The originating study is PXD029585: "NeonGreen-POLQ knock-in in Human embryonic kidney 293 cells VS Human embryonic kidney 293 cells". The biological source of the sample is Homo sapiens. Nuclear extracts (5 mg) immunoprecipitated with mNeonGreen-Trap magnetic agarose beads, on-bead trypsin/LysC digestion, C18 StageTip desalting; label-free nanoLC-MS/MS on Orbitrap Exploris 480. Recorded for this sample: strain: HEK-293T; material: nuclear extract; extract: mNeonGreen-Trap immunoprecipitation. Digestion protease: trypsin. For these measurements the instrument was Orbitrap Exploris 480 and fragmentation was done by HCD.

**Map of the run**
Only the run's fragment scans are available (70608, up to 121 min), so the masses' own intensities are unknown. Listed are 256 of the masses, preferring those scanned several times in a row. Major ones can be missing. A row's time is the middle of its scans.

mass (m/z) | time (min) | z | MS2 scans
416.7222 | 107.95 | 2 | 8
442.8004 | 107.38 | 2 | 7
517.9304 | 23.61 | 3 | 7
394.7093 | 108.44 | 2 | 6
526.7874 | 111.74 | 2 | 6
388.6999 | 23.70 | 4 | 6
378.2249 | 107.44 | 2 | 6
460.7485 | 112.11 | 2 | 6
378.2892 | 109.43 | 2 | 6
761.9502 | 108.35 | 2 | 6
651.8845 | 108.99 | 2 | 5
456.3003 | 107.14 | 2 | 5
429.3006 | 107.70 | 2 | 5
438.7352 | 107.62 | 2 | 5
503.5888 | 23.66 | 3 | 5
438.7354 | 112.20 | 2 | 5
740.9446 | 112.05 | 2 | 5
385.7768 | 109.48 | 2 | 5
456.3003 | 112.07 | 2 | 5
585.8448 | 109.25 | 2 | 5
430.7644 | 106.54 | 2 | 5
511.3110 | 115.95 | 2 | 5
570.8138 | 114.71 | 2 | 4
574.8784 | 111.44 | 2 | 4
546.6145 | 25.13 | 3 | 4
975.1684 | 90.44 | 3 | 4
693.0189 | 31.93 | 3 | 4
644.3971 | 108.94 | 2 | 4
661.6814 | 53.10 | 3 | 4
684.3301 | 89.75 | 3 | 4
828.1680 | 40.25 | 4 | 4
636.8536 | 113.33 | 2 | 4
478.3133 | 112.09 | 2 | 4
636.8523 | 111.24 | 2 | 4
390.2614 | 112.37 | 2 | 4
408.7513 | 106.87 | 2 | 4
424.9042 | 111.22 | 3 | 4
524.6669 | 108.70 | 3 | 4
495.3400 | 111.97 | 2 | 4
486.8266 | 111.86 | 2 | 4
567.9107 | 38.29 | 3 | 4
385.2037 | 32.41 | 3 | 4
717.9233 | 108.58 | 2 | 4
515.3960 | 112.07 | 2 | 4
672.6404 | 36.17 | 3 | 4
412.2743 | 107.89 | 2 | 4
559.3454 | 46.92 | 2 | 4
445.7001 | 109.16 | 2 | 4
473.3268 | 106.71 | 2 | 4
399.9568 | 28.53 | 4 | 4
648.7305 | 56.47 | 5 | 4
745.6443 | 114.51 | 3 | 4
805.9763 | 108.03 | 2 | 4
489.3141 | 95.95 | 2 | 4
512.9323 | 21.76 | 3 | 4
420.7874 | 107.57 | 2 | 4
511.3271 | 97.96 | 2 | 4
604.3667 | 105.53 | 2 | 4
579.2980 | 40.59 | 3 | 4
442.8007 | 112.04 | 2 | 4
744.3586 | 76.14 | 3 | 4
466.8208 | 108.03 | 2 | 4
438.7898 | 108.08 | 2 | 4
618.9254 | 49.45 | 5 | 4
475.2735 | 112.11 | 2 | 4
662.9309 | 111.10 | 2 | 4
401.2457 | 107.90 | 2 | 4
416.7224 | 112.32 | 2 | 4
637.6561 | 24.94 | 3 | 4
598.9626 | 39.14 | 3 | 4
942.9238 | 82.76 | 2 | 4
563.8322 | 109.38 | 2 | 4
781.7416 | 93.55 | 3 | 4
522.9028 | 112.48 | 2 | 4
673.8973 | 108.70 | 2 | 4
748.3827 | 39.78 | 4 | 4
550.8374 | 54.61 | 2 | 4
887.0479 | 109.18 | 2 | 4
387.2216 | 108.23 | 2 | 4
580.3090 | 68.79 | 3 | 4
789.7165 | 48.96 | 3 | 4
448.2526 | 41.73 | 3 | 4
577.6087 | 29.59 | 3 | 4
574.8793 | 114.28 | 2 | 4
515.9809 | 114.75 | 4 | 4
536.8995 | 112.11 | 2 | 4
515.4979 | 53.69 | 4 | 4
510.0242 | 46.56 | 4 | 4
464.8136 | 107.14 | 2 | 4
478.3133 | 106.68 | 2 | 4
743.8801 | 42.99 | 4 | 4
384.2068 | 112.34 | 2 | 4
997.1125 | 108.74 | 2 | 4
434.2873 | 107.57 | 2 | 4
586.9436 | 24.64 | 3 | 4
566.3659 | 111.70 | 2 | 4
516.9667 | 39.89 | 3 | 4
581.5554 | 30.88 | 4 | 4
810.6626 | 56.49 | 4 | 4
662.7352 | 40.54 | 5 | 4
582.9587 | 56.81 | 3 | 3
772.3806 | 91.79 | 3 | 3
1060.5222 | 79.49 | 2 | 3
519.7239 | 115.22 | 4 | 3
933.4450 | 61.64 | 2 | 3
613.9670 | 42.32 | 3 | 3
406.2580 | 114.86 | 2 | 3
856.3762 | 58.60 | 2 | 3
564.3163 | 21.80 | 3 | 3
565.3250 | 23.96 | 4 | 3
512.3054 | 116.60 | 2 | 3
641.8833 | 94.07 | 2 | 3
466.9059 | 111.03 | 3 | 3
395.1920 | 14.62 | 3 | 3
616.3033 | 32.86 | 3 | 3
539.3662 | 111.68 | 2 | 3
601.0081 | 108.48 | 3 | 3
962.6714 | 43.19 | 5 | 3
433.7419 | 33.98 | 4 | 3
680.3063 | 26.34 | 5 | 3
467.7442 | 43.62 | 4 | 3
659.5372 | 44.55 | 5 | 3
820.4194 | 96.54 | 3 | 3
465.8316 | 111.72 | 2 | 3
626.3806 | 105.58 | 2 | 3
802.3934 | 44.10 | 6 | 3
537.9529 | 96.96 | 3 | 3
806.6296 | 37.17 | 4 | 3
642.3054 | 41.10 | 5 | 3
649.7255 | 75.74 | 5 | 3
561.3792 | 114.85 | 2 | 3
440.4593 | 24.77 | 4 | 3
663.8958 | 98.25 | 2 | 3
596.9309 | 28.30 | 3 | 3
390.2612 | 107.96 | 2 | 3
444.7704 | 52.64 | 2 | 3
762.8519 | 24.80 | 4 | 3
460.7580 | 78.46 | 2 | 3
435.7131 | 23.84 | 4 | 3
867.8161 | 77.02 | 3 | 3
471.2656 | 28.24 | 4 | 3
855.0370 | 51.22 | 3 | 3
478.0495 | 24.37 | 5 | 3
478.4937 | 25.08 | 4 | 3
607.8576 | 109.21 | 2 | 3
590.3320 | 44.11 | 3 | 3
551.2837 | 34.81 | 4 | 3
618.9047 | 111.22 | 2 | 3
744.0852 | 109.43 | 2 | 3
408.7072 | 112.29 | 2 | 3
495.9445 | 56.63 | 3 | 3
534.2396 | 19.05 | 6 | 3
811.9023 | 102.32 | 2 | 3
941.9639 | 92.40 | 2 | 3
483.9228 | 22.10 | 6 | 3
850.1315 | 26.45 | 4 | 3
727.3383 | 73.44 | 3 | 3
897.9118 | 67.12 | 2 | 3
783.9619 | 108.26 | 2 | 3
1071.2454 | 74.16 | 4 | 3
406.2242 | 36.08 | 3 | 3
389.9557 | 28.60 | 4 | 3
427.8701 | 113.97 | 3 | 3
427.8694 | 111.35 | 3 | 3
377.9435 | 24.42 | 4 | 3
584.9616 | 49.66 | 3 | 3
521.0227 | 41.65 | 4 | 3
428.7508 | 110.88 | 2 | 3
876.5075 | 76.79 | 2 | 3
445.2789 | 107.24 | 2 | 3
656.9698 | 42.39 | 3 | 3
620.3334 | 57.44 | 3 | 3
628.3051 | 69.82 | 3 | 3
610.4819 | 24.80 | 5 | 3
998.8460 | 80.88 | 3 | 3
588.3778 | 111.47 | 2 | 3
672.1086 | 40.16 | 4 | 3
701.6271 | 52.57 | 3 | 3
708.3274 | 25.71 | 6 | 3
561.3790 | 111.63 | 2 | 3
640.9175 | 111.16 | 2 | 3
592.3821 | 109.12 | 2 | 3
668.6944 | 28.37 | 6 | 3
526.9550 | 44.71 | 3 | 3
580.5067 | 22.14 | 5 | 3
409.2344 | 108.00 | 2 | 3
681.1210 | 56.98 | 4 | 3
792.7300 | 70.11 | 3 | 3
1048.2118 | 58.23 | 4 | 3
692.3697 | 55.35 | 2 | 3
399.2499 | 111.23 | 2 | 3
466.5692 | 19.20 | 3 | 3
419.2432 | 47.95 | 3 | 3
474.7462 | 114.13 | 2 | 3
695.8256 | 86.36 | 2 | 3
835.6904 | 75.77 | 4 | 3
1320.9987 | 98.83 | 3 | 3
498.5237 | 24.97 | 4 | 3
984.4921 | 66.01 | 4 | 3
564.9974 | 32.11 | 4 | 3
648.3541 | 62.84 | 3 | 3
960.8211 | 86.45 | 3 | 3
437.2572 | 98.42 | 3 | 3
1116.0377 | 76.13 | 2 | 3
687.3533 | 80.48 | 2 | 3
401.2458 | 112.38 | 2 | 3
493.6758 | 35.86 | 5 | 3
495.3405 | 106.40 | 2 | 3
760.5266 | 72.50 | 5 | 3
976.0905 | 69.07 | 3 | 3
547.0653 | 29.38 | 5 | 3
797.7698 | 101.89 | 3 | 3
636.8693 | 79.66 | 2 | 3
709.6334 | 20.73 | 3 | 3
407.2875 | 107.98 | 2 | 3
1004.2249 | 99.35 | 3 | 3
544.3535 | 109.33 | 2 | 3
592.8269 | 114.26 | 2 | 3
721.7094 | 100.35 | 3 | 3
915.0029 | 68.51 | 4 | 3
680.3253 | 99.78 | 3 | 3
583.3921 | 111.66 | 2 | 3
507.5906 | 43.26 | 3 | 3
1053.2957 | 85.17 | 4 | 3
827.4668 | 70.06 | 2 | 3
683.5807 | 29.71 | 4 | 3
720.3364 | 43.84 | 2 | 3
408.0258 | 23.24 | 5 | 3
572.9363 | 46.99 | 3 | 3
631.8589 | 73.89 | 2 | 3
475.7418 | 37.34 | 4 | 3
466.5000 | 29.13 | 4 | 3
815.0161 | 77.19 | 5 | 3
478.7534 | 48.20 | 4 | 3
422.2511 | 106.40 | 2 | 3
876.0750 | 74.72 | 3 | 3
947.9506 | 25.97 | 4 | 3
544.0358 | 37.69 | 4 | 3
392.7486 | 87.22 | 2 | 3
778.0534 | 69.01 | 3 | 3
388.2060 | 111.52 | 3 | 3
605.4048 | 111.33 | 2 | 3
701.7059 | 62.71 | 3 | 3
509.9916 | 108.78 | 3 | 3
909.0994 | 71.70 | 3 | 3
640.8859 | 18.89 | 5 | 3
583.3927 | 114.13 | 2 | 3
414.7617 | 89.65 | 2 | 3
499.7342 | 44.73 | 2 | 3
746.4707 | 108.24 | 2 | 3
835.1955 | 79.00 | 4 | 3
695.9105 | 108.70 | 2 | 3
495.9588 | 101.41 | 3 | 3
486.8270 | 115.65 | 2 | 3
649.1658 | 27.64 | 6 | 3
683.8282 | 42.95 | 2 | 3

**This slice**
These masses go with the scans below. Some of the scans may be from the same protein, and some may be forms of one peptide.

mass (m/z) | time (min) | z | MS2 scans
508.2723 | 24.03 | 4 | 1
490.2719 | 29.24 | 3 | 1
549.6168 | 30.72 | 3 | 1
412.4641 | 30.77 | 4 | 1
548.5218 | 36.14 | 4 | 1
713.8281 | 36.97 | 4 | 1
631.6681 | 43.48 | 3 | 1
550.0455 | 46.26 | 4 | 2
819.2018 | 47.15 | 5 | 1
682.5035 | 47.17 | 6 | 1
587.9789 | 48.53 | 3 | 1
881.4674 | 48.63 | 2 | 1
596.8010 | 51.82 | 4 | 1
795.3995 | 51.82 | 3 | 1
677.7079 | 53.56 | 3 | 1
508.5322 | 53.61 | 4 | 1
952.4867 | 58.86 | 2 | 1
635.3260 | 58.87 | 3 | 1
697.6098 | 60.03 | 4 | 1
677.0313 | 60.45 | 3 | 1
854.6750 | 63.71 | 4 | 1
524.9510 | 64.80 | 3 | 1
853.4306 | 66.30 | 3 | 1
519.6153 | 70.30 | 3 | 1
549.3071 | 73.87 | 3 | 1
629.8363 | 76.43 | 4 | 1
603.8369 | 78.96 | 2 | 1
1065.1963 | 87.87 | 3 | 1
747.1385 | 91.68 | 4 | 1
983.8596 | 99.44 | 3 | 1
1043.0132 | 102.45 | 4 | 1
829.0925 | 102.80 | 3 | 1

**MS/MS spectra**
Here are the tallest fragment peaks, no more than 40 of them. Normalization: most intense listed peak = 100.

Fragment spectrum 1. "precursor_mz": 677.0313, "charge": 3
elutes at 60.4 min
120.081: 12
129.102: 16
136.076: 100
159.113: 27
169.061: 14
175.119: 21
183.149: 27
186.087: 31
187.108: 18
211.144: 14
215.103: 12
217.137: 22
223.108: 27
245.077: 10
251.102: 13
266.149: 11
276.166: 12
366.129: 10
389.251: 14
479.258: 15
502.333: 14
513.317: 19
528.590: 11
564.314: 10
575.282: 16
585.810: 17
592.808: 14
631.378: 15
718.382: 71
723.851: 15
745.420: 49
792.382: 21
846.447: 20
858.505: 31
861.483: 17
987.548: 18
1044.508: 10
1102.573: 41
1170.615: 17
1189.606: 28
Annotated peaks:
861.483	y8
1170.615	y11
585.810	y11^2
718.382	y14^2
186.087	b2
129.102	y1-H2O
169.061	b2-NH3
266.149	int. PPA
575.282	int. PPAPPD
120.081	imm. F
First choice: GQPLPTPPAPPDPFKSPASK
Confidence: 60%
Other contenders: none
Source protein: Zinc finger protein 746 (ZNF746, Q6NUN9), if the peptide is right
Looks chimeric with: YSDELNEIITR (2+), giving y1 175.119, b2 251.102, y2 276.166, b3 366.129, y3 389.251, y4 502.333, y5 631.378, y6 745.420, y7 858.505, y8 987.548, y9 1102.573, y10 1189.606

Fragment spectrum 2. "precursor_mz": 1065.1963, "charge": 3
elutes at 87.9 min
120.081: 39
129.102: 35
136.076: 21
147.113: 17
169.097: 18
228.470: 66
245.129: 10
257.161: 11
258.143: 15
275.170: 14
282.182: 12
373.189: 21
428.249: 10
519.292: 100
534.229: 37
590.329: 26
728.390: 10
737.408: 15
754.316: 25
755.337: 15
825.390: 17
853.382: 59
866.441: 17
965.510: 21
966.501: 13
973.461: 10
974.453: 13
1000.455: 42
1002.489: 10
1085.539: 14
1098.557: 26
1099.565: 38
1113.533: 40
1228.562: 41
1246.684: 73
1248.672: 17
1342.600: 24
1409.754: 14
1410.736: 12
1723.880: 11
Annotated peaks:
147.113	y1
275.170	y2
519.292	y4
590.329	y5
737.408	y6
866.441	y7
965.510	y8
1246.684	y11
1409.754	y12
1723.880	y15
534.229	b4
754.316	b6
853.382	b7
1000.455	b8
1113.533	b9
1228.562	b10
1342.600	b11
974.453	b16^2
129.102	y1-H2O
257.161	y2-H2O
258.143	y2-NH3
825.390	a7
1085.539	a9
169.097	int. PA
245.129	int. PF
282.182	int. PAI
373.189	int. PFQ
120.081	imm. F
136.076	imm. Y
First choice: DRFDGYVFLDNKGQEYPAIVEFAPFQK
Confidence: 99%
Other contenders: none
Source protein: Regulator of nonsense transcripts 3B (UPF3B, Q9BZI7)

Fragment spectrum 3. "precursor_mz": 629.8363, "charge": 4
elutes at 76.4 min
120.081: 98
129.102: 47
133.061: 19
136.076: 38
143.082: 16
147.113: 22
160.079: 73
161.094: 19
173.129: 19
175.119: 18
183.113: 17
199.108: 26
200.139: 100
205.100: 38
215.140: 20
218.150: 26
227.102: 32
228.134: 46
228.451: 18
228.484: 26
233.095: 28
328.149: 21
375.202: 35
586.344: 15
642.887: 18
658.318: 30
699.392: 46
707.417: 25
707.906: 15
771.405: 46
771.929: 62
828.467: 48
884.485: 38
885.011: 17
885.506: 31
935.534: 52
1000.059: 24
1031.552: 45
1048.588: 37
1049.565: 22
Annotated peaks:
147.113	y1
218.150	y2
586.344	y10^2
642.887	y11^2
771.929	y13^2
828.467	y14^2
885.011	y15^2
935.534	y16^2
1000.059	y17^2
1048.588	y18^2
699.392	y18^3
233.095	b2
129.102	y1-H2O
200.139	y2-H2O
205.100	a2
328.149	int. TPE
885.506	y15^2 isotope
First choice: MTSTPETLLEEIEAKNRELIAK
Confidence: 99%
Other contenders: none
Source protein: Regulator of nonsense transcripts 3B (UPF3B, Q9BZI7)

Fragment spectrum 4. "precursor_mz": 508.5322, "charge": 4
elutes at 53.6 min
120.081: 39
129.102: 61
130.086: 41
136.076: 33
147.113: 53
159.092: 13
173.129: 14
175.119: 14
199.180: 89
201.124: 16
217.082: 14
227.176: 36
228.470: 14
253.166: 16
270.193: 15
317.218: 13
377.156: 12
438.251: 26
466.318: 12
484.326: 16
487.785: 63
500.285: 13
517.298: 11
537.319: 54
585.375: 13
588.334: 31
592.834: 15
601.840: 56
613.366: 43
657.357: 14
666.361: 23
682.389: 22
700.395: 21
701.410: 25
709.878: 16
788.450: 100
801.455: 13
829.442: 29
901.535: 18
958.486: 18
Annotated peaks:
147.113	y1
317.218	y3
438.251	y8^2
487.785	y9^2
537.319	y10^2
601.840	y11^2
666.361	y12^2
709.878	y13^2
270.193	b2
484.326	b4
613.366	b5
700.395	b6
829.442	b7
958.486	b8
129.102	y1-H2O
130.086	y1-NH3
592.834	y11-H2O^2
657.357	y12-H2O^2
253.166	b2-NH3
466.318	b4-H2O
682.389	b6-H2O
585.375	a5
217.082	int. ES
500.285	int. RITE
First choice: LRITESEEVVSREVSGIK
Confidence: 99%
Other contenders: none
Source protein: Prelamin-A/C (LMNA, P02545)

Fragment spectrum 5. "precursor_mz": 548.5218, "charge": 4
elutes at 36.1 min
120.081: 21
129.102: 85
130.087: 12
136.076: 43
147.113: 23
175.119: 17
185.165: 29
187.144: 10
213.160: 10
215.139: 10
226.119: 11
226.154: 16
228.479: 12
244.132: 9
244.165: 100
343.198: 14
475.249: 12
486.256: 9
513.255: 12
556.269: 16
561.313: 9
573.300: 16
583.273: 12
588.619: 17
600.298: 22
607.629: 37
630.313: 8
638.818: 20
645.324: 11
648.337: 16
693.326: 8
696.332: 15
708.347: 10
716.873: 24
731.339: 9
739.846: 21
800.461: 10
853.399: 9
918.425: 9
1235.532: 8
Annotated peaks:
147.113	y1
244.165	y2
561.313	y5
648.337	y6
638.818	y12^2
696.332	y13^2
739.846	y14^2
693.326	y19^3
486.256	b4
600.298	b5
708.347	b13^2
129.102	y1-H2O
130.087	y1-NH3
226.154	y2-H2O
630.313	y12-NH3^2
731.339	y14-NH3^2
583.273	b5-NH3
First choice: LDKENLSDERASGQSCTLPK
Confidence: 99%
Other contenders: none
Source protein: Regulator of nonsense transcripts 3B (UPF3B, Q9BZI7)

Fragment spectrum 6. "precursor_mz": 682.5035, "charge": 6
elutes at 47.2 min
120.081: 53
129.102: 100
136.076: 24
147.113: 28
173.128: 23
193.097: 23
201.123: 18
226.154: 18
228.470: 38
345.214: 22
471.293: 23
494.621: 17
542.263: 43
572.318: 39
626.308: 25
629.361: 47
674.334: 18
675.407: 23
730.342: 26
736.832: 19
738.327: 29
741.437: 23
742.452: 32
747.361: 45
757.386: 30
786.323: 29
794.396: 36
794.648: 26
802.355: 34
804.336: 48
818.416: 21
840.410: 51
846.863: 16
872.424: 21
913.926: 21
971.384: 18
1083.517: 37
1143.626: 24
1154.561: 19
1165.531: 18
Annotated peaks:
147.113	y1
345.214	y3
675.407	y6
1143.626	y10
572.318	y10^2
741.437	y13^2
494.621	y13^3
804.336	b7
129.102	y1-H2O
120.081	b2-H2O^2
786.323	b7-H2O
136.076	imm. Y
First choice: KQEDDSTISTEFEKPSENYHQDPKLPEEITTKPTK
Confidence: 60%
Other contenders: none
Source protein: Sentrin-specific protease 7 (SENP7, Q9BQF6), if the peptide is right

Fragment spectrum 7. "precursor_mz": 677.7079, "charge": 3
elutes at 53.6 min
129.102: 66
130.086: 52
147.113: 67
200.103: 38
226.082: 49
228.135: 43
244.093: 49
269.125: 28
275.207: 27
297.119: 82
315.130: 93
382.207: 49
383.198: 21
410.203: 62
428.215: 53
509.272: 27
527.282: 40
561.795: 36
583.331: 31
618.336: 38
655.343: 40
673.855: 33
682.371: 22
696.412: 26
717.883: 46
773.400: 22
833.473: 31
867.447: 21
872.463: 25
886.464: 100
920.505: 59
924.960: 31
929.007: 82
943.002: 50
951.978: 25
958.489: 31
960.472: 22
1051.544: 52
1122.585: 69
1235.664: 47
Annotated peaks:
147.113	y1
958.489	b8
886.464	b16^2
943.002	b17^2
129.102	y1-H2O
130.086	y1-NH3
872.463	y16-H2O^2
First choice: LRITESEEVVSREVSGIK
Confidence: 60%
Other contenders: none
Source protein: Prelamin-A/C (LMNA, P02545), if the peptide is right

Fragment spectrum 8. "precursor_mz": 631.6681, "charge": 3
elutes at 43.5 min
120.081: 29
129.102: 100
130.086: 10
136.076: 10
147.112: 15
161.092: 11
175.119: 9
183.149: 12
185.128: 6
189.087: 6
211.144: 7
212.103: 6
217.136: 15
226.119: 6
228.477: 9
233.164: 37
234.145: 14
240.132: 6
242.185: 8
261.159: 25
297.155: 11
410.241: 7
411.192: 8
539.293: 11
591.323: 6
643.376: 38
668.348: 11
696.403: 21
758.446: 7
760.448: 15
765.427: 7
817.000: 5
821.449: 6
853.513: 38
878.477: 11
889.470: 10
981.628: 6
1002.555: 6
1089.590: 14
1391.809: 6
Annotated peaks:
147.112	y1
234.145	y2
758.446	y7
668.348	y12^2
129.102	y1-H2O
130.086	y1-NH3
878.477	y8-NH3
217.136	a2
First choice: MLNAKPEDVHVQSPLSK
Confidence: 90%
Other contenders: none
Source protein: Sentrin-specific protease 7 (SENP7, Q9BQF6)

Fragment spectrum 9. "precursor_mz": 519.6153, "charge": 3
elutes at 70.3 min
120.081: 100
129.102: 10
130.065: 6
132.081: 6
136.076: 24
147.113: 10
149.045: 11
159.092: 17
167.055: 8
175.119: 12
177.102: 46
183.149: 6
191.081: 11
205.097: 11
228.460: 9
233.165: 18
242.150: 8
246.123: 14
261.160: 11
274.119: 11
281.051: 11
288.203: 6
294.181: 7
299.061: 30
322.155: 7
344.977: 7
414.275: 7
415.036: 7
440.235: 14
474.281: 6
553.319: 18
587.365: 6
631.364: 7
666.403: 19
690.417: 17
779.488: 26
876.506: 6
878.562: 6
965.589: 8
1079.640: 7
Annotated peaks:
175.119	y1
440.235	y3
553.319	y4
666.403	y5
779.488	y6
878.562	y7
965.589	y8
1079.640	y9
205.097	b2
274.119	b3-H2O
177.102	a2
120.081	imm. F
159.092	imm. W
First choice: GFSWNSVLIIHQR
Confidence: 99%
Other contenders: none
Source protein: Zinc finger and SCAN domain-containing protein 2 (ZSCAN2, Q7Z7L9)

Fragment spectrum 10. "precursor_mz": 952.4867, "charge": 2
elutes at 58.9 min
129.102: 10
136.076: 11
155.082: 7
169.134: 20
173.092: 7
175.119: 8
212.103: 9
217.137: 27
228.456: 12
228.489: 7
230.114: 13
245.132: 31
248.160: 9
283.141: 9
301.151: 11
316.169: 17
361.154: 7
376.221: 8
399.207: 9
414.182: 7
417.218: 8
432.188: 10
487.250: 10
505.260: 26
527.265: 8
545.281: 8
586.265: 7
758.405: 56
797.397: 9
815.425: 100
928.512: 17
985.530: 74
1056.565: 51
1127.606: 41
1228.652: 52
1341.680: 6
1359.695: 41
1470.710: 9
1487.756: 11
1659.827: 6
Annotated peaks:
248.160	y2
376.221	y3
505.260	y4
758.405	y7
815.425	y8
928.512	y9
985.530	y10
1056.565	y11
1127.606	y12
1228.652	y13
1359.695	y14
1487.756	y15
1659.827	y17
245.132	b2
316.169	b3
417.218	b4
545.281	b5
129.102	y1-H2O
487.250	y4-H2O
1341.680	y14-H2O
399.207	b4-H2O
527.265	b5-H2O
217.137	a2
155.082	int. GP
173.092	int. AT
212.103	int. GPG
230.114	int. TQ
283.141	int. ATQ-H2O
301.151	int. ATQ
361.154	int. TQM
432.188	int. MATQ
First choice: LMATQMTAAGLGPGVEQTK
Confidence: 99%
Other contenders: none
Source protein: Symplekin (SYMPK, Q92797)

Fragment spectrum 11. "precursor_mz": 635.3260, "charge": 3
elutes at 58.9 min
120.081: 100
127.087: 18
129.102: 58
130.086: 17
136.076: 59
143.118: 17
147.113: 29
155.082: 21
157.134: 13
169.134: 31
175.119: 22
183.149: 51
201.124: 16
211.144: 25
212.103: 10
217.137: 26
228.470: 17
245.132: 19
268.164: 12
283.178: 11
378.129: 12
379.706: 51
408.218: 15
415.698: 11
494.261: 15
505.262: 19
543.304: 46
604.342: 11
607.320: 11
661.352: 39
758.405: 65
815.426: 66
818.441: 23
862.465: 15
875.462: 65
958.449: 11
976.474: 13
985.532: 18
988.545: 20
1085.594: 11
Same neutral mass as scan 10, at another charge and at about the same time. The peaks in common include that scan's b2, y4, y7, y8 and y10.
Annotated peaks:
147.113	y1
505.262	y4
661.352	y6
758.405	y7
379.706	y7^2
815.426	y8
408.218	y8^2
985.532	y10
245.132	b2
129.102	y1-H2O
130.086	y1-NH3
958.449	b10-H2O
217.137	a2
212.103	int. GPG
268.164	int. LGP
First choice: LMATQMTAAGLGPGVEQTK
Confidence: 90%
Other contenders: none
Source protein: Symplekin (SYMPK, Q92797)
Looks chimeric with: LAPLGPLNPSYK (2+), giving y4 494.261, y7 818.441, y8 875.462, y9 988.545, y10 1085.594

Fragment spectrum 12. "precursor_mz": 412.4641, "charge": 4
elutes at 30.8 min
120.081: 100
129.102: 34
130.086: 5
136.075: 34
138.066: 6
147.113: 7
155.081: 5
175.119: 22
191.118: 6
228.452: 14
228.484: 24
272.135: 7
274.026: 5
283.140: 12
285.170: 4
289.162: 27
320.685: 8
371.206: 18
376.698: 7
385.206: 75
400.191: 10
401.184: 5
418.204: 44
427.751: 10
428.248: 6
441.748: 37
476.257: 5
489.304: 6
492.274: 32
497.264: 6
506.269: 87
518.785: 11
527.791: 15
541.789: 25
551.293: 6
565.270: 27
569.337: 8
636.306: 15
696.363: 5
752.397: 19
Annotated peaks:
175.119	y1
289.162	y2
418.204	y3
565.270	y4
283.140	y4^2
636.306	y5
285.170	b4^2
320.685	b5^2
385.206	b6^2
441.748	b7^2
506.269	b8^2
541.789	b9^2
272.135	y2-NH3
400.191	y3-H2O
376.698	b6-NH3^2
497.264	b8-H2O^2
120.081	imm. F
First choice: RRQQAELEAFENR
Confidence: 99%
Other contenders: none
Source protein: NF-X1-type zinc finger protein NFXL1 (NFXL1, Q6ZNB6)

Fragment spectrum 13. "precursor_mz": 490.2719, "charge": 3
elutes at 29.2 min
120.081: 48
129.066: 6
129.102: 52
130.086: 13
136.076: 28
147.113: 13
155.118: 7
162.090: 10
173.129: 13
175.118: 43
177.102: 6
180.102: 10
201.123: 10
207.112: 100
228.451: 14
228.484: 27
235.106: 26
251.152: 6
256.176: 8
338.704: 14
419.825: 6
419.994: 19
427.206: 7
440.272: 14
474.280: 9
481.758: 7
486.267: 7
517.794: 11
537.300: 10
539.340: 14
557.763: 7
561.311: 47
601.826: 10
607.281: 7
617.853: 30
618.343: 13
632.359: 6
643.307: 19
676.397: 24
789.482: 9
Annotated peaks:
175.118	y1
440.272	y3
539.340	y4
676.397	y5
338.704	y5^2
789.482	y6
474.280	y8^2
517.794	y9^2
561.311	y10^2
617.853	y11^2
235.106	b2
207.112	a2
173.129	int. LS-CO
201.123	int. LS
120.081	imm. F
First choice: SFLSSSALHVHKR
Confidence: 99%
Other contenders: none
Source protein: Zinc finger protein 417 (ZNF417, Q8TAU3) (or a close relative)

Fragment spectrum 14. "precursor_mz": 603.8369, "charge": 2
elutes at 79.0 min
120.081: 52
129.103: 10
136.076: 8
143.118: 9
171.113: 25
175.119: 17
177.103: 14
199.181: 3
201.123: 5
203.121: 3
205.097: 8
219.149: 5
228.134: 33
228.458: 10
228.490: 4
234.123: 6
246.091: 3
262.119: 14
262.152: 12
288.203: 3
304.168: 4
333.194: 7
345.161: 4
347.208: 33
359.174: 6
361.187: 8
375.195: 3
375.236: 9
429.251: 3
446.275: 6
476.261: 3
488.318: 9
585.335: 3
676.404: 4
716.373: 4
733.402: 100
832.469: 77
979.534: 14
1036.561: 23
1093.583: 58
Annotated peaks:
175.119	y1
262.152	y2
375.236	y3
488.318	y4
733.402	y6
832.469	y7
979.534	y8
1036.561	y9
1093.583	y10
171.113	b2
228.134	b3
585.335	y5-NH3
716.373	y6-NH3
143.118	a2
177.103	int. GF-CO
201.123	int. LS
205.097	int. GF
246.091	int. MN
262.119	int. GGF
304.168	int. GFV
345.161	int. VMN
359.174	int. MNI
361.187	int. GGFV
120.081	imm. F
First choice: LGGFVMNILSR
Confidence: 99%
Other contenders: none
Source protein: Symplekin (SYMPK, Q92797)

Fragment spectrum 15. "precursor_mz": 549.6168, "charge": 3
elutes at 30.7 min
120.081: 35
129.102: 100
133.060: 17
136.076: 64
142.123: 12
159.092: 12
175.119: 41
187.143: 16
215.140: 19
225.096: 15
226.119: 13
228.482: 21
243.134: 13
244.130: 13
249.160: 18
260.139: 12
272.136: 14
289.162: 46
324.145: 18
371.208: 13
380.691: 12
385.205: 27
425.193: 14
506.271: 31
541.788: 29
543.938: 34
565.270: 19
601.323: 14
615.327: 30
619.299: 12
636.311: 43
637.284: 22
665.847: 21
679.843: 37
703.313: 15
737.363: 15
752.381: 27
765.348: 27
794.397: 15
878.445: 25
Same neutral mass as scan 12, at another charge and at about the same time. Shared peaks include that scan's b6^2, b8^2, b9^2, y1, y2, y4 and y5.
Annotated peaks:
175.119	y1
289.162	y2
565.270	y4
636.311	y5
765.348	y6
878.445	y7
385.205	b6^2
506.271	b8^2
541.788	b9^2
615.327	b10^2
679.843	b11^2
272.136	y2-NH3
737.363	y12-NH3^2
752.381	b6-NH3
543.938	prec-NH3^3
215.140	int. EL-CO
243.134	int. EL
120.081	imm. F
First choice: RRQQAELEAFENR
Confidence: 99%
Other contenders: none
Source protein: NF-X1-type zinc finger protein NFXL1 (NFXL1, Q6ZNB6)

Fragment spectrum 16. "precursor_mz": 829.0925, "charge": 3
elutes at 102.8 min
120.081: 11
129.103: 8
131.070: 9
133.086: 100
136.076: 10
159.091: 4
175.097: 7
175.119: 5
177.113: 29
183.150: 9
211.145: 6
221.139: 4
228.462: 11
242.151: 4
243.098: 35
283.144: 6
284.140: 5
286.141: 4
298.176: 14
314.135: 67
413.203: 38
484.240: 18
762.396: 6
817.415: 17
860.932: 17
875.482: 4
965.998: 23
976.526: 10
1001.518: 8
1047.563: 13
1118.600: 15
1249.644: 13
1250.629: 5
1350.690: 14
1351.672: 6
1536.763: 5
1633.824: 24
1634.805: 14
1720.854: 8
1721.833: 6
Annotated peaks:
762.396	y6
875.482	y7
976.526	y8
1047.563	y9
1118.600	y10
1249.644	y11
1350.690	y12
1536.763	y13
1633.824	y14
817.415	y14^2
1720.854	y15
860.932	y15^2
965.998	y17^2
1001.518	y18^2
243.098	b2
314.135	b3
413.203	b4
484.240	b5
129.103	y1-H2O
286.141	a3
183.150	int. PI-CO
211.145	int. PI
242.151	int. IQ
284.140	int. PW
298.176	int. PIS
159.091	imm. W
First choice: (+42.01)-AEAVAAPISPWTMAATIQAMERK
Confidence: 99%
Other contenders: none
Source protein: Zinc finger protein 746 (ZNF746, Q6NUN9)

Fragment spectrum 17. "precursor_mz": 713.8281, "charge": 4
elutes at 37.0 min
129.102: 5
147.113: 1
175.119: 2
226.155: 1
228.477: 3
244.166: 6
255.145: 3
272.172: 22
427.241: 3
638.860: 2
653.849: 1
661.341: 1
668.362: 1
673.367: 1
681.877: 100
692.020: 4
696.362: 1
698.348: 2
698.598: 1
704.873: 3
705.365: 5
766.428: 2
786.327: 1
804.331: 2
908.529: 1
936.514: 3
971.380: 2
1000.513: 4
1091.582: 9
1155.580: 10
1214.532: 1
Annotated peaks:
147.113	y1
244.166	y2
1214.532	y10
804.331	b7
129.102	y1-H2O
226.155	y2-H2O
786.327	b7-H2O
First choice: KQEDDSTISTEFEKPSENYHQDPK
Confidence: 60%
Other contenders: none
Source protein: Sentrin-specific protease 7 (SENP7, Q9BQF6), if the peptide is right

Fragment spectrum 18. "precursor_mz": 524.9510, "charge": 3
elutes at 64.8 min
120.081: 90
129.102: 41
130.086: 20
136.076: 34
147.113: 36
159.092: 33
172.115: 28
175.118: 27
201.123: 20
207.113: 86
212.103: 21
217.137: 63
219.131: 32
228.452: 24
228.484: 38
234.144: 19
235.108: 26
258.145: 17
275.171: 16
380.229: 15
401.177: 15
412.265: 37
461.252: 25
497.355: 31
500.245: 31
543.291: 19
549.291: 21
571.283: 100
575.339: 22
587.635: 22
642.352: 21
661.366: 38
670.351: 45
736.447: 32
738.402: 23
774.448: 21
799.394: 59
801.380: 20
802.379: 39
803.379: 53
Annotated peaks:
147.113	y1
275.171	y2
461.252	y3
661.366	y5
774.448	y6
401.177	b3
500.245	b4
571.283	b5
670.351	b6
799.394	b7
129.102	y1-H2O
130.086	y1-NH3
258.145	y2-NH3
642.352	y11-H2O^2
543.291	a5
159.092	imm. W
First choice: RDEVAVELSLWQK
Confidence: 99%
Other contenders: none
Source protein: NF-X1-type zinc finger protein NFXL1 (NFXL1, Q6ZNB6)
Looks chimeric with: RLAALPNVYEVISK (3+), giving y2 234.144, b4 412.265, y5 575.339, b7 736.447, y6 738.402

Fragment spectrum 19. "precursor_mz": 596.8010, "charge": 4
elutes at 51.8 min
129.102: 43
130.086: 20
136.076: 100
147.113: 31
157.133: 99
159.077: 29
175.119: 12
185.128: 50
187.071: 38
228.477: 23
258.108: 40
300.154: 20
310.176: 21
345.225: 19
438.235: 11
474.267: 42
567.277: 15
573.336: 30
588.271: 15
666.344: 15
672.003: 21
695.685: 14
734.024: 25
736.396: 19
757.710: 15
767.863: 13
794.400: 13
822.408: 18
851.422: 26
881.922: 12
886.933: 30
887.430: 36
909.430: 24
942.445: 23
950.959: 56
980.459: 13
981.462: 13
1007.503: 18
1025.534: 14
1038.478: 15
Annotated peaks:
147.113	y1
310.176	y2
438.235	y3
567.277	y4
666.344	y5
794.400	y6
909.430	y7
1038.478	y8
588.271	y9^2
822.408	y13^2
886.933	y14^2
950.959	y15^2
1007.503	y16^2
672.003	y16^3
695.685	y17^3
734.024	y18^3
757.710	y19^3
185.128	b2
300.154	b3
129.102	y1-H2O
130.086	y1-NH3
942.445	y15-NH3^2
851.422	b15-NH3^2
157.133	a2
159.077	int. AD-CO
187.071	int. AD
258.108	int. QE
136.076	imm. Y
887.430	y14^2 isotope
First choice: LADALQELRAQHEDQVEQYK
Confidence: 99%
Other contenders: none
Source protein: Prelamin-A/C (LMNA, P02545)

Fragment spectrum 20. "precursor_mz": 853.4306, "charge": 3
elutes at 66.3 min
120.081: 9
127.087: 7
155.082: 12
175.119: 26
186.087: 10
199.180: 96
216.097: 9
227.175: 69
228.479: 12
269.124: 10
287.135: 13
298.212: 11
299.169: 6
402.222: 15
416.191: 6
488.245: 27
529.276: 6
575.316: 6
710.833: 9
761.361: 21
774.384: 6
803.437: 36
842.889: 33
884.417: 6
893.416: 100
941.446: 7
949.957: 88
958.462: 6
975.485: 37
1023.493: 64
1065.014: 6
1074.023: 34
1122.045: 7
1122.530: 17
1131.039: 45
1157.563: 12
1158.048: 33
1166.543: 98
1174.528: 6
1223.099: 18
Annotated peaks:
175.119	y1
803.437	y6
402.222	y6^2
975.485	y8
488.245	y8^2
710.833	y12^2
761.361	y13^2
842.889	y14^2
893.416	y15^2
949.957	y16^2
1023.493	y17^2
1074.023	y18^2
1131.039	y19^2
1223.099	y21^2
227.175	b2
298.212	b3
287.135	y2-NH3
958.462	y8-NH3
1174.528	y10-NH3
884.417	y15-H2O^2
941.446	y16-NH3^2
1065.014	y18-H2O^2
1122.530	y19-NH3^2
1158.048	y20-NH3^2
199.180	a2
186.087	int. AN
216.097	int. NT
299.169	int. LAN
120.081	imm. F
First choice: ILANTFITYTTQTDGDTRELER
Confidence: 99%
Other contenders: none
Source protein: NF-X1-type zinc finger protein NFXL1 (NFXL1, Q6ZNB6)

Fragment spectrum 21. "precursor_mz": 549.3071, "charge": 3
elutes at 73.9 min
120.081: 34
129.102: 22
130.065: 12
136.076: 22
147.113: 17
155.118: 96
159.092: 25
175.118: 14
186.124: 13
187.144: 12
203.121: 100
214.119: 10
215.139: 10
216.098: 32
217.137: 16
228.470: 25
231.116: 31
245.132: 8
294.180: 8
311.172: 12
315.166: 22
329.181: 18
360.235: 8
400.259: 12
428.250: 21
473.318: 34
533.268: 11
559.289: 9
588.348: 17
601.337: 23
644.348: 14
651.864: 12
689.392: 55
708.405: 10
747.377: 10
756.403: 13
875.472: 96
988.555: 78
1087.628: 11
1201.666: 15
Annotated peaks:
147.113	y1
360.235	y3
473.318	y4
588.348	y5
689.392	y6
875.472	y7
988.555	y8
1087.628	y9
1201.666	y10
601.337	y10^2
651.864	y11^2
708.405	y12^2
231.116	b2
559.289	b5
129.102	y1-H2O
203.121	a2
186.124	int. NV-CO
187.144	int. LT-CO
214.119	int. NV
215.139	int. LT
216.098	int. TN
217.137	int. ML-CO
245.132	int. ML
311.172	int. LTN-H2O
315.166	int. TNV
329.181	int. LTN
428.250	int. LTNV
159.092	imm. W
First choice: VMLTNVLWTDLGRK
Confidence: 99%
Other contenders: none
Source protein: Sentrin-specific protease 7 (SENP7, Q9BQF6)

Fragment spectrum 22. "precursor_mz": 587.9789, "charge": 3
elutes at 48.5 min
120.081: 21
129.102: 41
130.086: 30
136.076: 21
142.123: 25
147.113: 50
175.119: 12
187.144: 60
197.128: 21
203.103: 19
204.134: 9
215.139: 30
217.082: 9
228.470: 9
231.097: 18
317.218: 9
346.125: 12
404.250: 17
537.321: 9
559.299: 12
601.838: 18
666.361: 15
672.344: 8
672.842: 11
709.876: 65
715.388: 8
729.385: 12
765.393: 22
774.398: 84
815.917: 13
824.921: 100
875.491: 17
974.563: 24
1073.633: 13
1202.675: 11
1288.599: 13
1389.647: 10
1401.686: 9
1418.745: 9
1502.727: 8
Compared with scan 4, this peptide measures about 269.18 Da lighter. Shared peaks include that scan's y1, y3, y10^2, y11^2, y12^2 and y13^2. Moved by the same mass: that scan's b4 to 215.139 (b2 here).
Annotated peaks:
147.113	y1
317.218	y3
404.250	y4
875.491	y8
974.563	y9
1073.633	y10
537.321	y10^2
1202.675	y11
601.838	y11^2
666.361	y12^2
1418.745	y13
709.876	y13^2
774.398	y14^2
824.921	y15^2
215.139	b2
1502.727	b14
129.102	y1-H2O
130.086	y1-NH3
765.393	y14-H2O^2
815.917	y15-H2O^2
197.128	b2-H2O
187.144	a2
203.103	int. TE-CO
217.082	int. ES
231.097	int. TE
346.125	int. ESE
First choice: ITESEEVVSREVSGIK
Confidence: 99%
Other contenders: none
Source protein: Prelamin-A/C (LMNA, P02545)

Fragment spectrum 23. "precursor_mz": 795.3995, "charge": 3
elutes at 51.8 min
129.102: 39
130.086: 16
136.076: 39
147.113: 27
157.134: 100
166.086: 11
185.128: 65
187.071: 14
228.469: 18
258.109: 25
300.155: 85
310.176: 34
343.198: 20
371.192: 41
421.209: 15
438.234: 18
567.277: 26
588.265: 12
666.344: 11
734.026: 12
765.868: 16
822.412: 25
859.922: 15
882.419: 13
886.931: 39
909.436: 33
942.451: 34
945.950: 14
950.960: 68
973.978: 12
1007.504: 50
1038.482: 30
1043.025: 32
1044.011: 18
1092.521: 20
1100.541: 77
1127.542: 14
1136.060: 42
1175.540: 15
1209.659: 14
Same neutral mass as scan 19, in a different charge state and at about the same time. Recurring here: that scan's y7, y8, y9^2, y13^2, y14^2, y15^2, y16^2 and y18^3.
Annotated peaks:
147.113	y1
310.176	y2
438.234	y3
567.277	y4
666.344	y5
909.436	y7
1038.482	y8
1175.540	y9
588.265	y9^2
765.868	y12^2
822.412	y13^2
886.931	y14^2
950.960	y15^2
1007.504	y16^2
1043.025	y17^2
1100.541	y18^2
734.026	y18^3
1136.060	y19^2
185.128	b2
300.155	b3
371.192	b4
1209.659	b11
859.922	b15^2
973.978	b17^2
129.102	y1-H2O
130.086	y1-NH3
421.209	y3-NH3
942.451	y15-NH3^2
1127.542	y19-NH3^2
157.134	a2
343.198	a4
187.071	int. AD
258.109	int. QE
136.076	imm. Y
First choice: LADALQELRAQHEDQVEQYK
Confidence: 99%
Other contenders: none
Source protein: Prelamin-A/C (LMNA, P02545)

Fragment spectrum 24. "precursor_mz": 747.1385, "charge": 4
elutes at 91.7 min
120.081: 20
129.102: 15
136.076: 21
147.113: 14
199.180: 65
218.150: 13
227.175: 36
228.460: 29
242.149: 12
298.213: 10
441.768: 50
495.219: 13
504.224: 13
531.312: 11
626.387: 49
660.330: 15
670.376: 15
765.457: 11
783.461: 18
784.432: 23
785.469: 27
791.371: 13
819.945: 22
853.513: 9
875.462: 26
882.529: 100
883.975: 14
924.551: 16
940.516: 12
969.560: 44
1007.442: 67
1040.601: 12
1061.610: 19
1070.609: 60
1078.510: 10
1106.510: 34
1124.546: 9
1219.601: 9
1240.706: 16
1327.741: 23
Annotated peaks:
147.113	y1
218.150	y2
626.387	y6
853.513	y8
924.551	y9
1061.610	y10
531.312	y10^2
784.432	y14^2
819.945	y15^2
883.975	y16^2
940.516	y17^2
660.330	b5
791.371	b6
1007.442	b8
504.224	b8^2
1106.510	b9
1219.601	b10
129.102	y1-H2O
875.462	y16-NH3^2
495.219	b8-H2O^2
1078.510	a9
242.149	int. IQ
120.081	imm. F
136.076	imm. Y
First choice: QRPMFMSEVIQAYETLHANLPPTLAK
Confidence: 99%
Other contenders: none
Source protein: Symplekin (SYMPK, Q92797)

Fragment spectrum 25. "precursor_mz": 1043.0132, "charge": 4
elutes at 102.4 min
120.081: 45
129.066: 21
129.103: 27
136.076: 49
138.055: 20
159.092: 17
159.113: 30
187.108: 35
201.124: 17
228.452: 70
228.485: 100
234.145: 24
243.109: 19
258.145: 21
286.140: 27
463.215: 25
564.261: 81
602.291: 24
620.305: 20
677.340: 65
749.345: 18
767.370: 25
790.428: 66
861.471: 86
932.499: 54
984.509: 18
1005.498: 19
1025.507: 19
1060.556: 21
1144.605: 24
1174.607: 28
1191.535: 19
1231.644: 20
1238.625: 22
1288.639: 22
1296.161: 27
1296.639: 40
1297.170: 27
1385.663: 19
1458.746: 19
Annotated peaks:
234.145	y2
463.215	y4
564.261	y5
677.340	y6
790.428	y7
861.471	y8
932.499	y9
1060.556	y10
1174.607	y11
1144.605	y21^2
1238.625	y23^2
1296.161	y24^2
187.108	b2
258.145	b3
620.305	b6
767.370	b7
129.103	y1-H2O
602.291	b6-H2O
159.113	a2
243.109	int. NQ
286.140	int. GID
120.081	imm. F
First choice: SVASQFFTQEEGPGIDGMTTSERVVDLLNQAALITNDSK
Confidence: 90%
Other contenders: none
Source protein: Symplekin (SYMPK, Q92797)

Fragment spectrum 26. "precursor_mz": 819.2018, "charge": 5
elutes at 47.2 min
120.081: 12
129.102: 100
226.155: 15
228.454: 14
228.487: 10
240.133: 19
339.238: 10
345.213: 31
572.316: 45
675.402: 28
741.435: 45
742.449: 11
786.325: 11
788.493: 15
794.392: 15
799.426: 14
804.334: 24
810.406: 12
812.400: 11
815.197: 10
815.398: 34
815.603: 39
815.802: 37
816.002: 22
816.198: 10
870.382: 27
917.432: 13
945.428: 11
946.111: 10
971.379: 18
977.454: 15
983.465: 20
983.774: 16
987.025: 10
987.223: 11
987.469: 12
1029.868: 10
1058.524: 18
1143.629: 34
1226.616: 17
Annotated peaks:
345.213	y3
675.402	y6
788.493	y7
1143.629	y10
572.316	y10^2
741.435	y13^2
1226.616	y21^2
1058.524	y27^3
804.334	b7
917.432	b8
870.382	b22^3
945.428	b24^3
129.102	y1-H2O
240.133	b2-NH3
120.081	b2-H2O^2
786.325	b7-H2O
815.197	prec-H2O^5
815.398	prec-NH3^5
226.155	int. KP
339.238	int. PKL
815.603	prec-NH3^5 isotope
815.802	prec-NH3^5 2nd isotope
816.002	prec-NH3^5 3rd isotope
First choice: KQEDDSTISTEFEKPSENYHQDPKLPEEITTKPTK at M+2
Confidence: 90%
Other contenders: none
Source protein: Sentrin-specific protease 7 (SENP7, Q9BQF6)

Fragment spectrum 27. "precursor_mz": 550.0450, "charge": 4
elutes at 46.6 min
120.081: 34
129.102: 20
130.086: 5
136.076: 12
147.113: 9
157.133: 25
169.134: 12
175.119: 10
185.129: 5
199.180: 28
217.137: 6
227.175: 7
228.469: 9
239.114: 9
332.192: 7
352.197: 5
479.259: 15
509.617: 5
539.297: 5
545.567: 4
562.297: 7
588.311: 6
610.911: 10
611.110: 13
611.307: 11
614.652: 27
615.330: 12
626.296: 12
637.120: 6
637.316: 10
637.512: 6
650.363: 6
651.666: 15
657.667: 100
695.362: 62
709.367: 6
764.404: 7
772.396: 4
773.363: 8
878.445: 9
Annotated peaks:
175.119	y1
588.311	y5
772.396	y7
509.617	y13^3
614.652	y16^3
657.667	y17^3
695.362	y18^3
227.175	b2
199.180	a2
First choice: LLEGEEERLRLSPSPTSQR
Confidence: 90%
Other contenders: none
Source protein: Prelamin-A/C (LMNA, P02545)
Looks chimeric with: AITHLNNNFM(+15.99)FGQK (3+), giving y1 147.113, b2 185.129, y3 332.192, y4 479.259, y5 626.296, b6 650.363, b7 764.404, y6 773.363, b8 878.445

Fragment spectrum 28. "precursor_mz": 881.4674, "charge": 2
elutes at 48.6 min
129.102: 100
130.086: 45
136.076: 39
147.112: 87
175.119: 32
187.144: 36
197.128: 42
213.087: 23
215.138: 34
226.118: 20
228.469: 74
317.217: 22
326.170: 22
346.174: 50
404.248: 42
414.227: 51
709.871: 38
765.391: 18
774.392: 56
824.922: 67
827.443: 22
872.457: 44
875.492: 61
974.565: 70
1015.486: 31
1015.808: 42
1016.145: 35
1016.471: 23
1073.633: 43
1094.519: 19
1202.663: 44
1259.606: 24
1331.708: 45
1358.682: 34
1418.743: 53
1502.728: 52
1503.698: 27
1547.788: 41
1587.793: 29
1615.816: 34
The same neutral mass as scan 22, in a different charge state and at about the same time. Recurring here: that scan's y8, y9, y10, y11, y13, y13^2, y14^2 and y15^2.
Annotated peaks:
147.112	y1
317.217	y3
404.248	y4
875.492	y8
974.565	y9
1073.633	y10
1202.663	y11
1331.708	y12
1418.743	y13
709.871	y13^2
1547.788	y14
774.392	y14^2
824.922	y15^2
215.138	b2
1259.606	b11
1358.682	b12
1502.728	b14
1615.816	b15
129.102	y1-H2O
130.086	y1-NH3
765.391	y14-H2O^2
197.128	b2-H2O
326.170	b3-H2O
187.144	a2
872.457	prec-H2O^2
First choice: ITESEEVVSREVSGIK
Confidence: 99%
Other contenders: none
Source protein: Prelamin-A/C (LMNA, P02545)

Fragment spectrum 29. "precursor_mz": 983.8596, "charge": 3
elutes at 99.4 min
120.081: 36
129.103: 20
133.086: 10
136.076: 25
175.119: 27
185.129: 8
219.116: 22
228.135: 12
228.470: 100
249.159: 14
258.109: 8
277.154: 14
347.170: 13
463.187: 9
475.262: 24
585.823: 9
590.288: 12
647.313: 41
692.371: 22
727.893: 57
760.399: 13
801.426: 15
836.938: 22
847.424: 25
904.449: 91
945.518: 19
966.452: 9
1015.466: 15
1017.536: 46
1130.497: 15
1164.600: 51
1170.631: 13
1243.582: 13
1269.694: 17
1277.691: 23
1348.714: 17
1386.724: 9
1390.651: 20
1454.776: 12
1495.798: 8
Annotated peaks:
175.119	y1
475.262	y4
590.288	y5
647.313	y6
760.399	y7
847.424	y8
904.449	y9
1017.536	y10
1164.600	y11
1277.691	y12
1348.714	y13
1495.798	y14
219.116	b2
347.170	b3
945.518	b8
1170.631	b10
585.823	b10^2
1269.694	b11
692.371	b12^2
1454.776	b13
727.893	b13^2
801.426	b14^2
836.938	b15^2
185.129	int. AI
228.135	int. QV
120.081	imm. F
First choice: FAQILTRDPQVNAFAIFIGSLGDQATR
Confidence: 99%
Other contenders: none
Source protein: von Willebrand factor A domain-containing protein 8 (VWA8, A3KMH1)

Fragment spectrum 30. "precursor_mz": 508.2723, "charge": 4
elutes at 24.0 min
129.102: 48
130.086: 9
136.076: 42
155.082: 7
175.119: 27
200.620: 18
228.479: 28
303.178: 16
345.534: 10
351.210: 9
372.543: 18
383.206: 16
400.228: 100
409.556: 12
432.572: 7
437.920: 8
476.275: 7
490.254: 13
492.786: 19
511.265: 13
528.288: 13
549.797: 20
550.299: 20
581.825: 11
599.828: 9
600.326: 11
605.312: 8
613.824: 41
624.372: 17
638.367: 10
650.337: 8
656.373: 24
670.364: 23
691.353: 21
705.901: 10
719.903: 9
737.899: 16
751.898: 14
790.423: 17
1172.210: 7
Annotated peaks:
175.119	y1
303.178	y3
400.228	y4
200.620	y4^2
528.288	y5
691.353	y6
476.275	b8^2
549.797	b9^2
613.824	b10^2
409.556	b10^3
670.364	b11^2
751.898	b12^2
383.206	y4-NH3
511.265	y5-NH3
605.312	b10-NH3^2
155.082	int. PG
136.076	imm. Y
550.299	b9^2 isotope
First choice: IRNKDRPAM(+15.99)QLYQPGAR
Confidence: 99%
Other contenders: none
Source protein: Regulator of nonsense transcripts 3B (UPF3B, Q9BZI7)

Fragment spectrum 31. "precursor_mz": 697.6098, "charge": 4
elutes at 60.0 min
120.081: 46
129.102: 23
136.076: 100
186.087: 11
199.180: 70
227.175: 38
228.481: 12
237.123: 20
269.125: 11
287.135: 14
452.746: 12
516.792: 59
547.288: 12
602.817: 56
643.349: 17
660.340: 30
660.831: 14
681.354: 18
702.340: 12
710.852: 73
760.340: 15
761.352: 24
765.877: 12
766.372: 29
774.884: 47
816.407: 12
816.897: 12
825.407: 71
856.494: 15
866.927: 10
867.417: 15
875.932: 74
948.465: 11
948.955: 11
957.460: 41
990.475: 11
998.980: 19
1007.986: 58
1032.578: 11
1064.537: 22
Relative to scan 20, the neutral mass is about 229.14 Da heavier. The peaks in common include that scan's b2. Shifted by that mass, divided by the ion's charge: that scan's y6 to 1032.578 (y8 here), y6^2 to 516.792 (y8^2 here), y8^2 to 602.817 (y10^2 here), y12^2 to 825.407 (y14^2 here), y13^2 to 875.932 (y15^2 here).
Annotated peaks:
1032.578	y8
516.792	y8^2
602.817	y10^2
710.852	y12^2
774.884	y13^2
825.407	y14^2
875.932	y15^2
957.460	y16^2
1007.986	y17^2
1064.537	y18^2
227.175	b2
129.102	y1-H2O
702.340	y12-NH3^2
765.877	y13-H2O^2
766.372	y13-NH3^2
816.407	y14-H2O^2
816.897	y14-NH3^2
866.927	y15-H2O^2
867.417	y15-NH3^2
948.465	y16-H2O^2
948.955	y16-NH3^2
998.980	y17-H2O^2
643.349	b6-NH3
856.494	b8-H2O
199.180	a2
186.087	int. AN
269.125	int. ANT-H2O
287.135	int. ANT
120.081	imm. F
136.076	imm. Y
First choice: ILANTFITYTTQTDGDTRELERTK
Confidence: 90%
Other contenders: none
Source protein: NF-X1-type zinc finger protein NFXL1 (NFXL1, Q6ZNB6)

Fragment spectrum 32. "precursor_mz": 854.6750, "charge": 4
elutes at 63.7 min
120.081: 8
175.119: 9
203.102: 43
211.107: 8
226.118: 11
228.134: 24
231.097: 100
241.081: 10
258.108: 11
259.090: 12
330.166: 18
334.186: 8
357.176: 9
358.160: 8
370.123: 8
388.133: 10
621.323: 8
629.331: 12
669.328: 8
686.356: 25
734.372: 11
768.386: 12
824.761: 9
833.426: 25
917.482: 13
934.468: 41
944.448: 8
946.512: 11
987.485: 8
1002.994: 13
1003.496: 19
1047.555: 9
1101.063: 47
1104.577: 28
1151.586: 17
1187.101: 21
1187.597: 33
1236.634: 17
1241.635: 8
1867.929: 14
Annotated peaks:
175.119	y1
629.331	y6
686.356	y7
833.426	y8
946.512	y9
1047.555	y10
1104.577	y11
1241.635	y12
621.323	y12^2
1867.929	y18
934.468	y18^2
1002.994	y19^2
1101.063	y21^2
734.372	y21^3
1151.586	y22^2
1187.101	y23^2
1236.634	y24^2
824.761	y24^3
231.097	b2
330.166	b3
669.328	y7-NH3
203.102	a2
228.134	int. VQ
241.081	int. EE-H2O
258.108	int. QE
259.090	int. EE
334.186	int. PVH
357.176	int. EVQ
358.160	int. EEV
370.123	int. EEE-H2O
388.133	int. EEE
120.081	imm. F
1003.496	y19^2 isotope
1187.597	y23^2 isotope
First choice: TEVQEEEVVATPVHPTDLEAHGTLFGPGQATR
Confidence: 99%
Other contenders: none
Source protein: Zinc finger protein 746 (ZNF746, Q6NUN9)

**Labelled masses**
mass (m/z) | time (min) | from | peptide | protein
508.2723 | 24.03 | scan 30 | IRNKDRPAM(+15.99)QLYQPGAR | UPF3B
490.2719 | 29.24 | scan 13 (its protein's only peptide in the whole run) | SFLSSSALHVHKR | ZNF417 (or a close relative) (rests on one peptide)
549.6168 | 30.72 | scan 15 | RRQQAELEAFENR | NFXL1
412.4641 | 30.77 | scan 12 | RRQQAELEAFENR | NFXL1
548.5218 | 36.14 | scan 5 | LDKENLSDERASGQSCTLPK | UPF3B
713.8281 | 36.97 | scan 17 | KQEDDSTISTEFEKPSENYHQDPK (uncertain) | SENP7, if the peptide is right
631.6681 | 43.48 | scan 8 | MLNAKPEDVHVQSPLSK | SENP7
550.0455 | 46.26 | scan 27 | LLEGEEERLRLSPSPTSQR | LMNA
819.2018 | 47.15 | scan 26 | KQEDDSTISTEFEKPSENYHQDPKLPEEITTKPTK at M+2 | SENP7
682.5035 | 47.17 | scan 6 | KQEDDSTISTEFEKPSENYHQDPKLPEEITTKPTK (uncertain) | SENP7, if the peptide is right
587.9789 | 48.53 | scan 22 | ITESEEVVSREVSGIK | LMNA
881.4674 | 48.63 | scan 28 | ITESEEVVSREVSGIK | LMNA
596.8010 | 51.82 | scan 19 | LADALQELRAQHEDQVEQYK | LMNA
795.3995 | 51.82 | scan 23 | LADALQELRAQHEDQVEQYK | LMNA
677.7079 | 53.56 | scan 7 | LRITESEEVVSREVSGIK (uncertain) | LMNA, if the peptide is right
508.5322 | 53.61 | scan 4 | LRITESEEVVSREVSGIK | LMNA
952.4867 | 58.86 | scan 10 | LMATQMTAAGLGPGVEQTK | SYMPK
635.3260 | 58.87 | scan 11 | LMATQMTAAGLGPGVEQTK | SYMPK
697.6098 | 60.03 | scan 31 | ILANTFITYTTQTDGDTRELERTK | NFXL1
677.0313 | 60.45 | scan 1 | GQPLPTPPAPPDPFKSPASK (uncertain) | ZNF746, if the peptide is right
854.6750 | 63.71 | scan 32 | TEVQEEEVVATPVHPTDLEAHGTLFGPGQATR | ZNF746
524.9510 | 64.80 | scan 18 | RDEVAVELSLWQK | NFXL1
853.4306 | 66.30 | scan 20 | ILANTFITYTTQTDGDTRELER | NFXL1
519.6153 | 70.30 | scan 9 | GFSWNSVLIIHQR | ZSCAN2
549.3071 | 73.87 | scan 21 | VMLTNVLWTDLGRK | SENP7
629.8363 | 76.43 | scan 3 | MTSTPETLLEEIEAKNRELIAK | UPF3B
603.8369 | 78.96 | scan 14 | LGGFVMNILSR | SYMPK
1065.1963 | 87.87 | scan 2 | DRFDGYVFLDNKGQEYPAIVEFAPFQK | UPF3B
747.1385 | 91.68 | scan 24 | QRPMFMSEVIQAYETLHANLPPTLAK | SYMPK
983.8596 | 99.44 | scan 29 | FAQILTRDPQVNAFAIFIGSLGDQATR | VWA8
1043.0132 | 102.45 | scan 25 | SVASQFFTQEEGPGIDGMTTSERVVDLLNQAALITNDSK | SYMPK
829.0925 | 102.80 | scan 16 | (+42.01)-AEAVAAPISPWTMAATIQAMERK | ZNF746

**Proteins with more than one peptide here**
- Scans 2, 3, 5 and 30: 4 peptides of Regulator of nonsense transcripts 3B (UPF3B, Q9BZI7). These scans cover residues 112-138, 174-195, 304-323 and 431-447 of its 483 residues.
- Scans 4, 19, 22, 23, 27 and 28: 4 peptides of Prelamin-A/C (LMNA, P02545). These scans cover residues 61-78, 241-260 and 379-397 of its 664 residues. Scan 7 may belong here too.
- Scans 8, 21 and 26: 3 peptides of Sentrin-specific protease 7 (SENP7, Q9BQF6). These scans cover residues 34-50, 99-112 and 328-362 of its 1050 residues. Scans 6 and 17 may belong here too.
- Scans 10, 11, 14, 24 and 25: 4 peptides of Symplekin (SYMPK, Q92797). These scans cover residues 13-51, 266-291, 452-470 and 1012-1022 of its 1274 residues.
- Scans 12, 15, 18, 20 and 31: 4 peptides of NF-X1-type zinc finger protein NFXL1 (NFXL1, Q6ZNB6). These scans cover residues 123-146, 851-863 and 874-886 of its 911 residues.
- Scans 16 and 32: 2 peptides of Zinc finger protein 746 (ZNF746, Q6NUN9). These scans cover residues 2-24 and 287-318 of its 644 residues. Scan 1 may belong here too.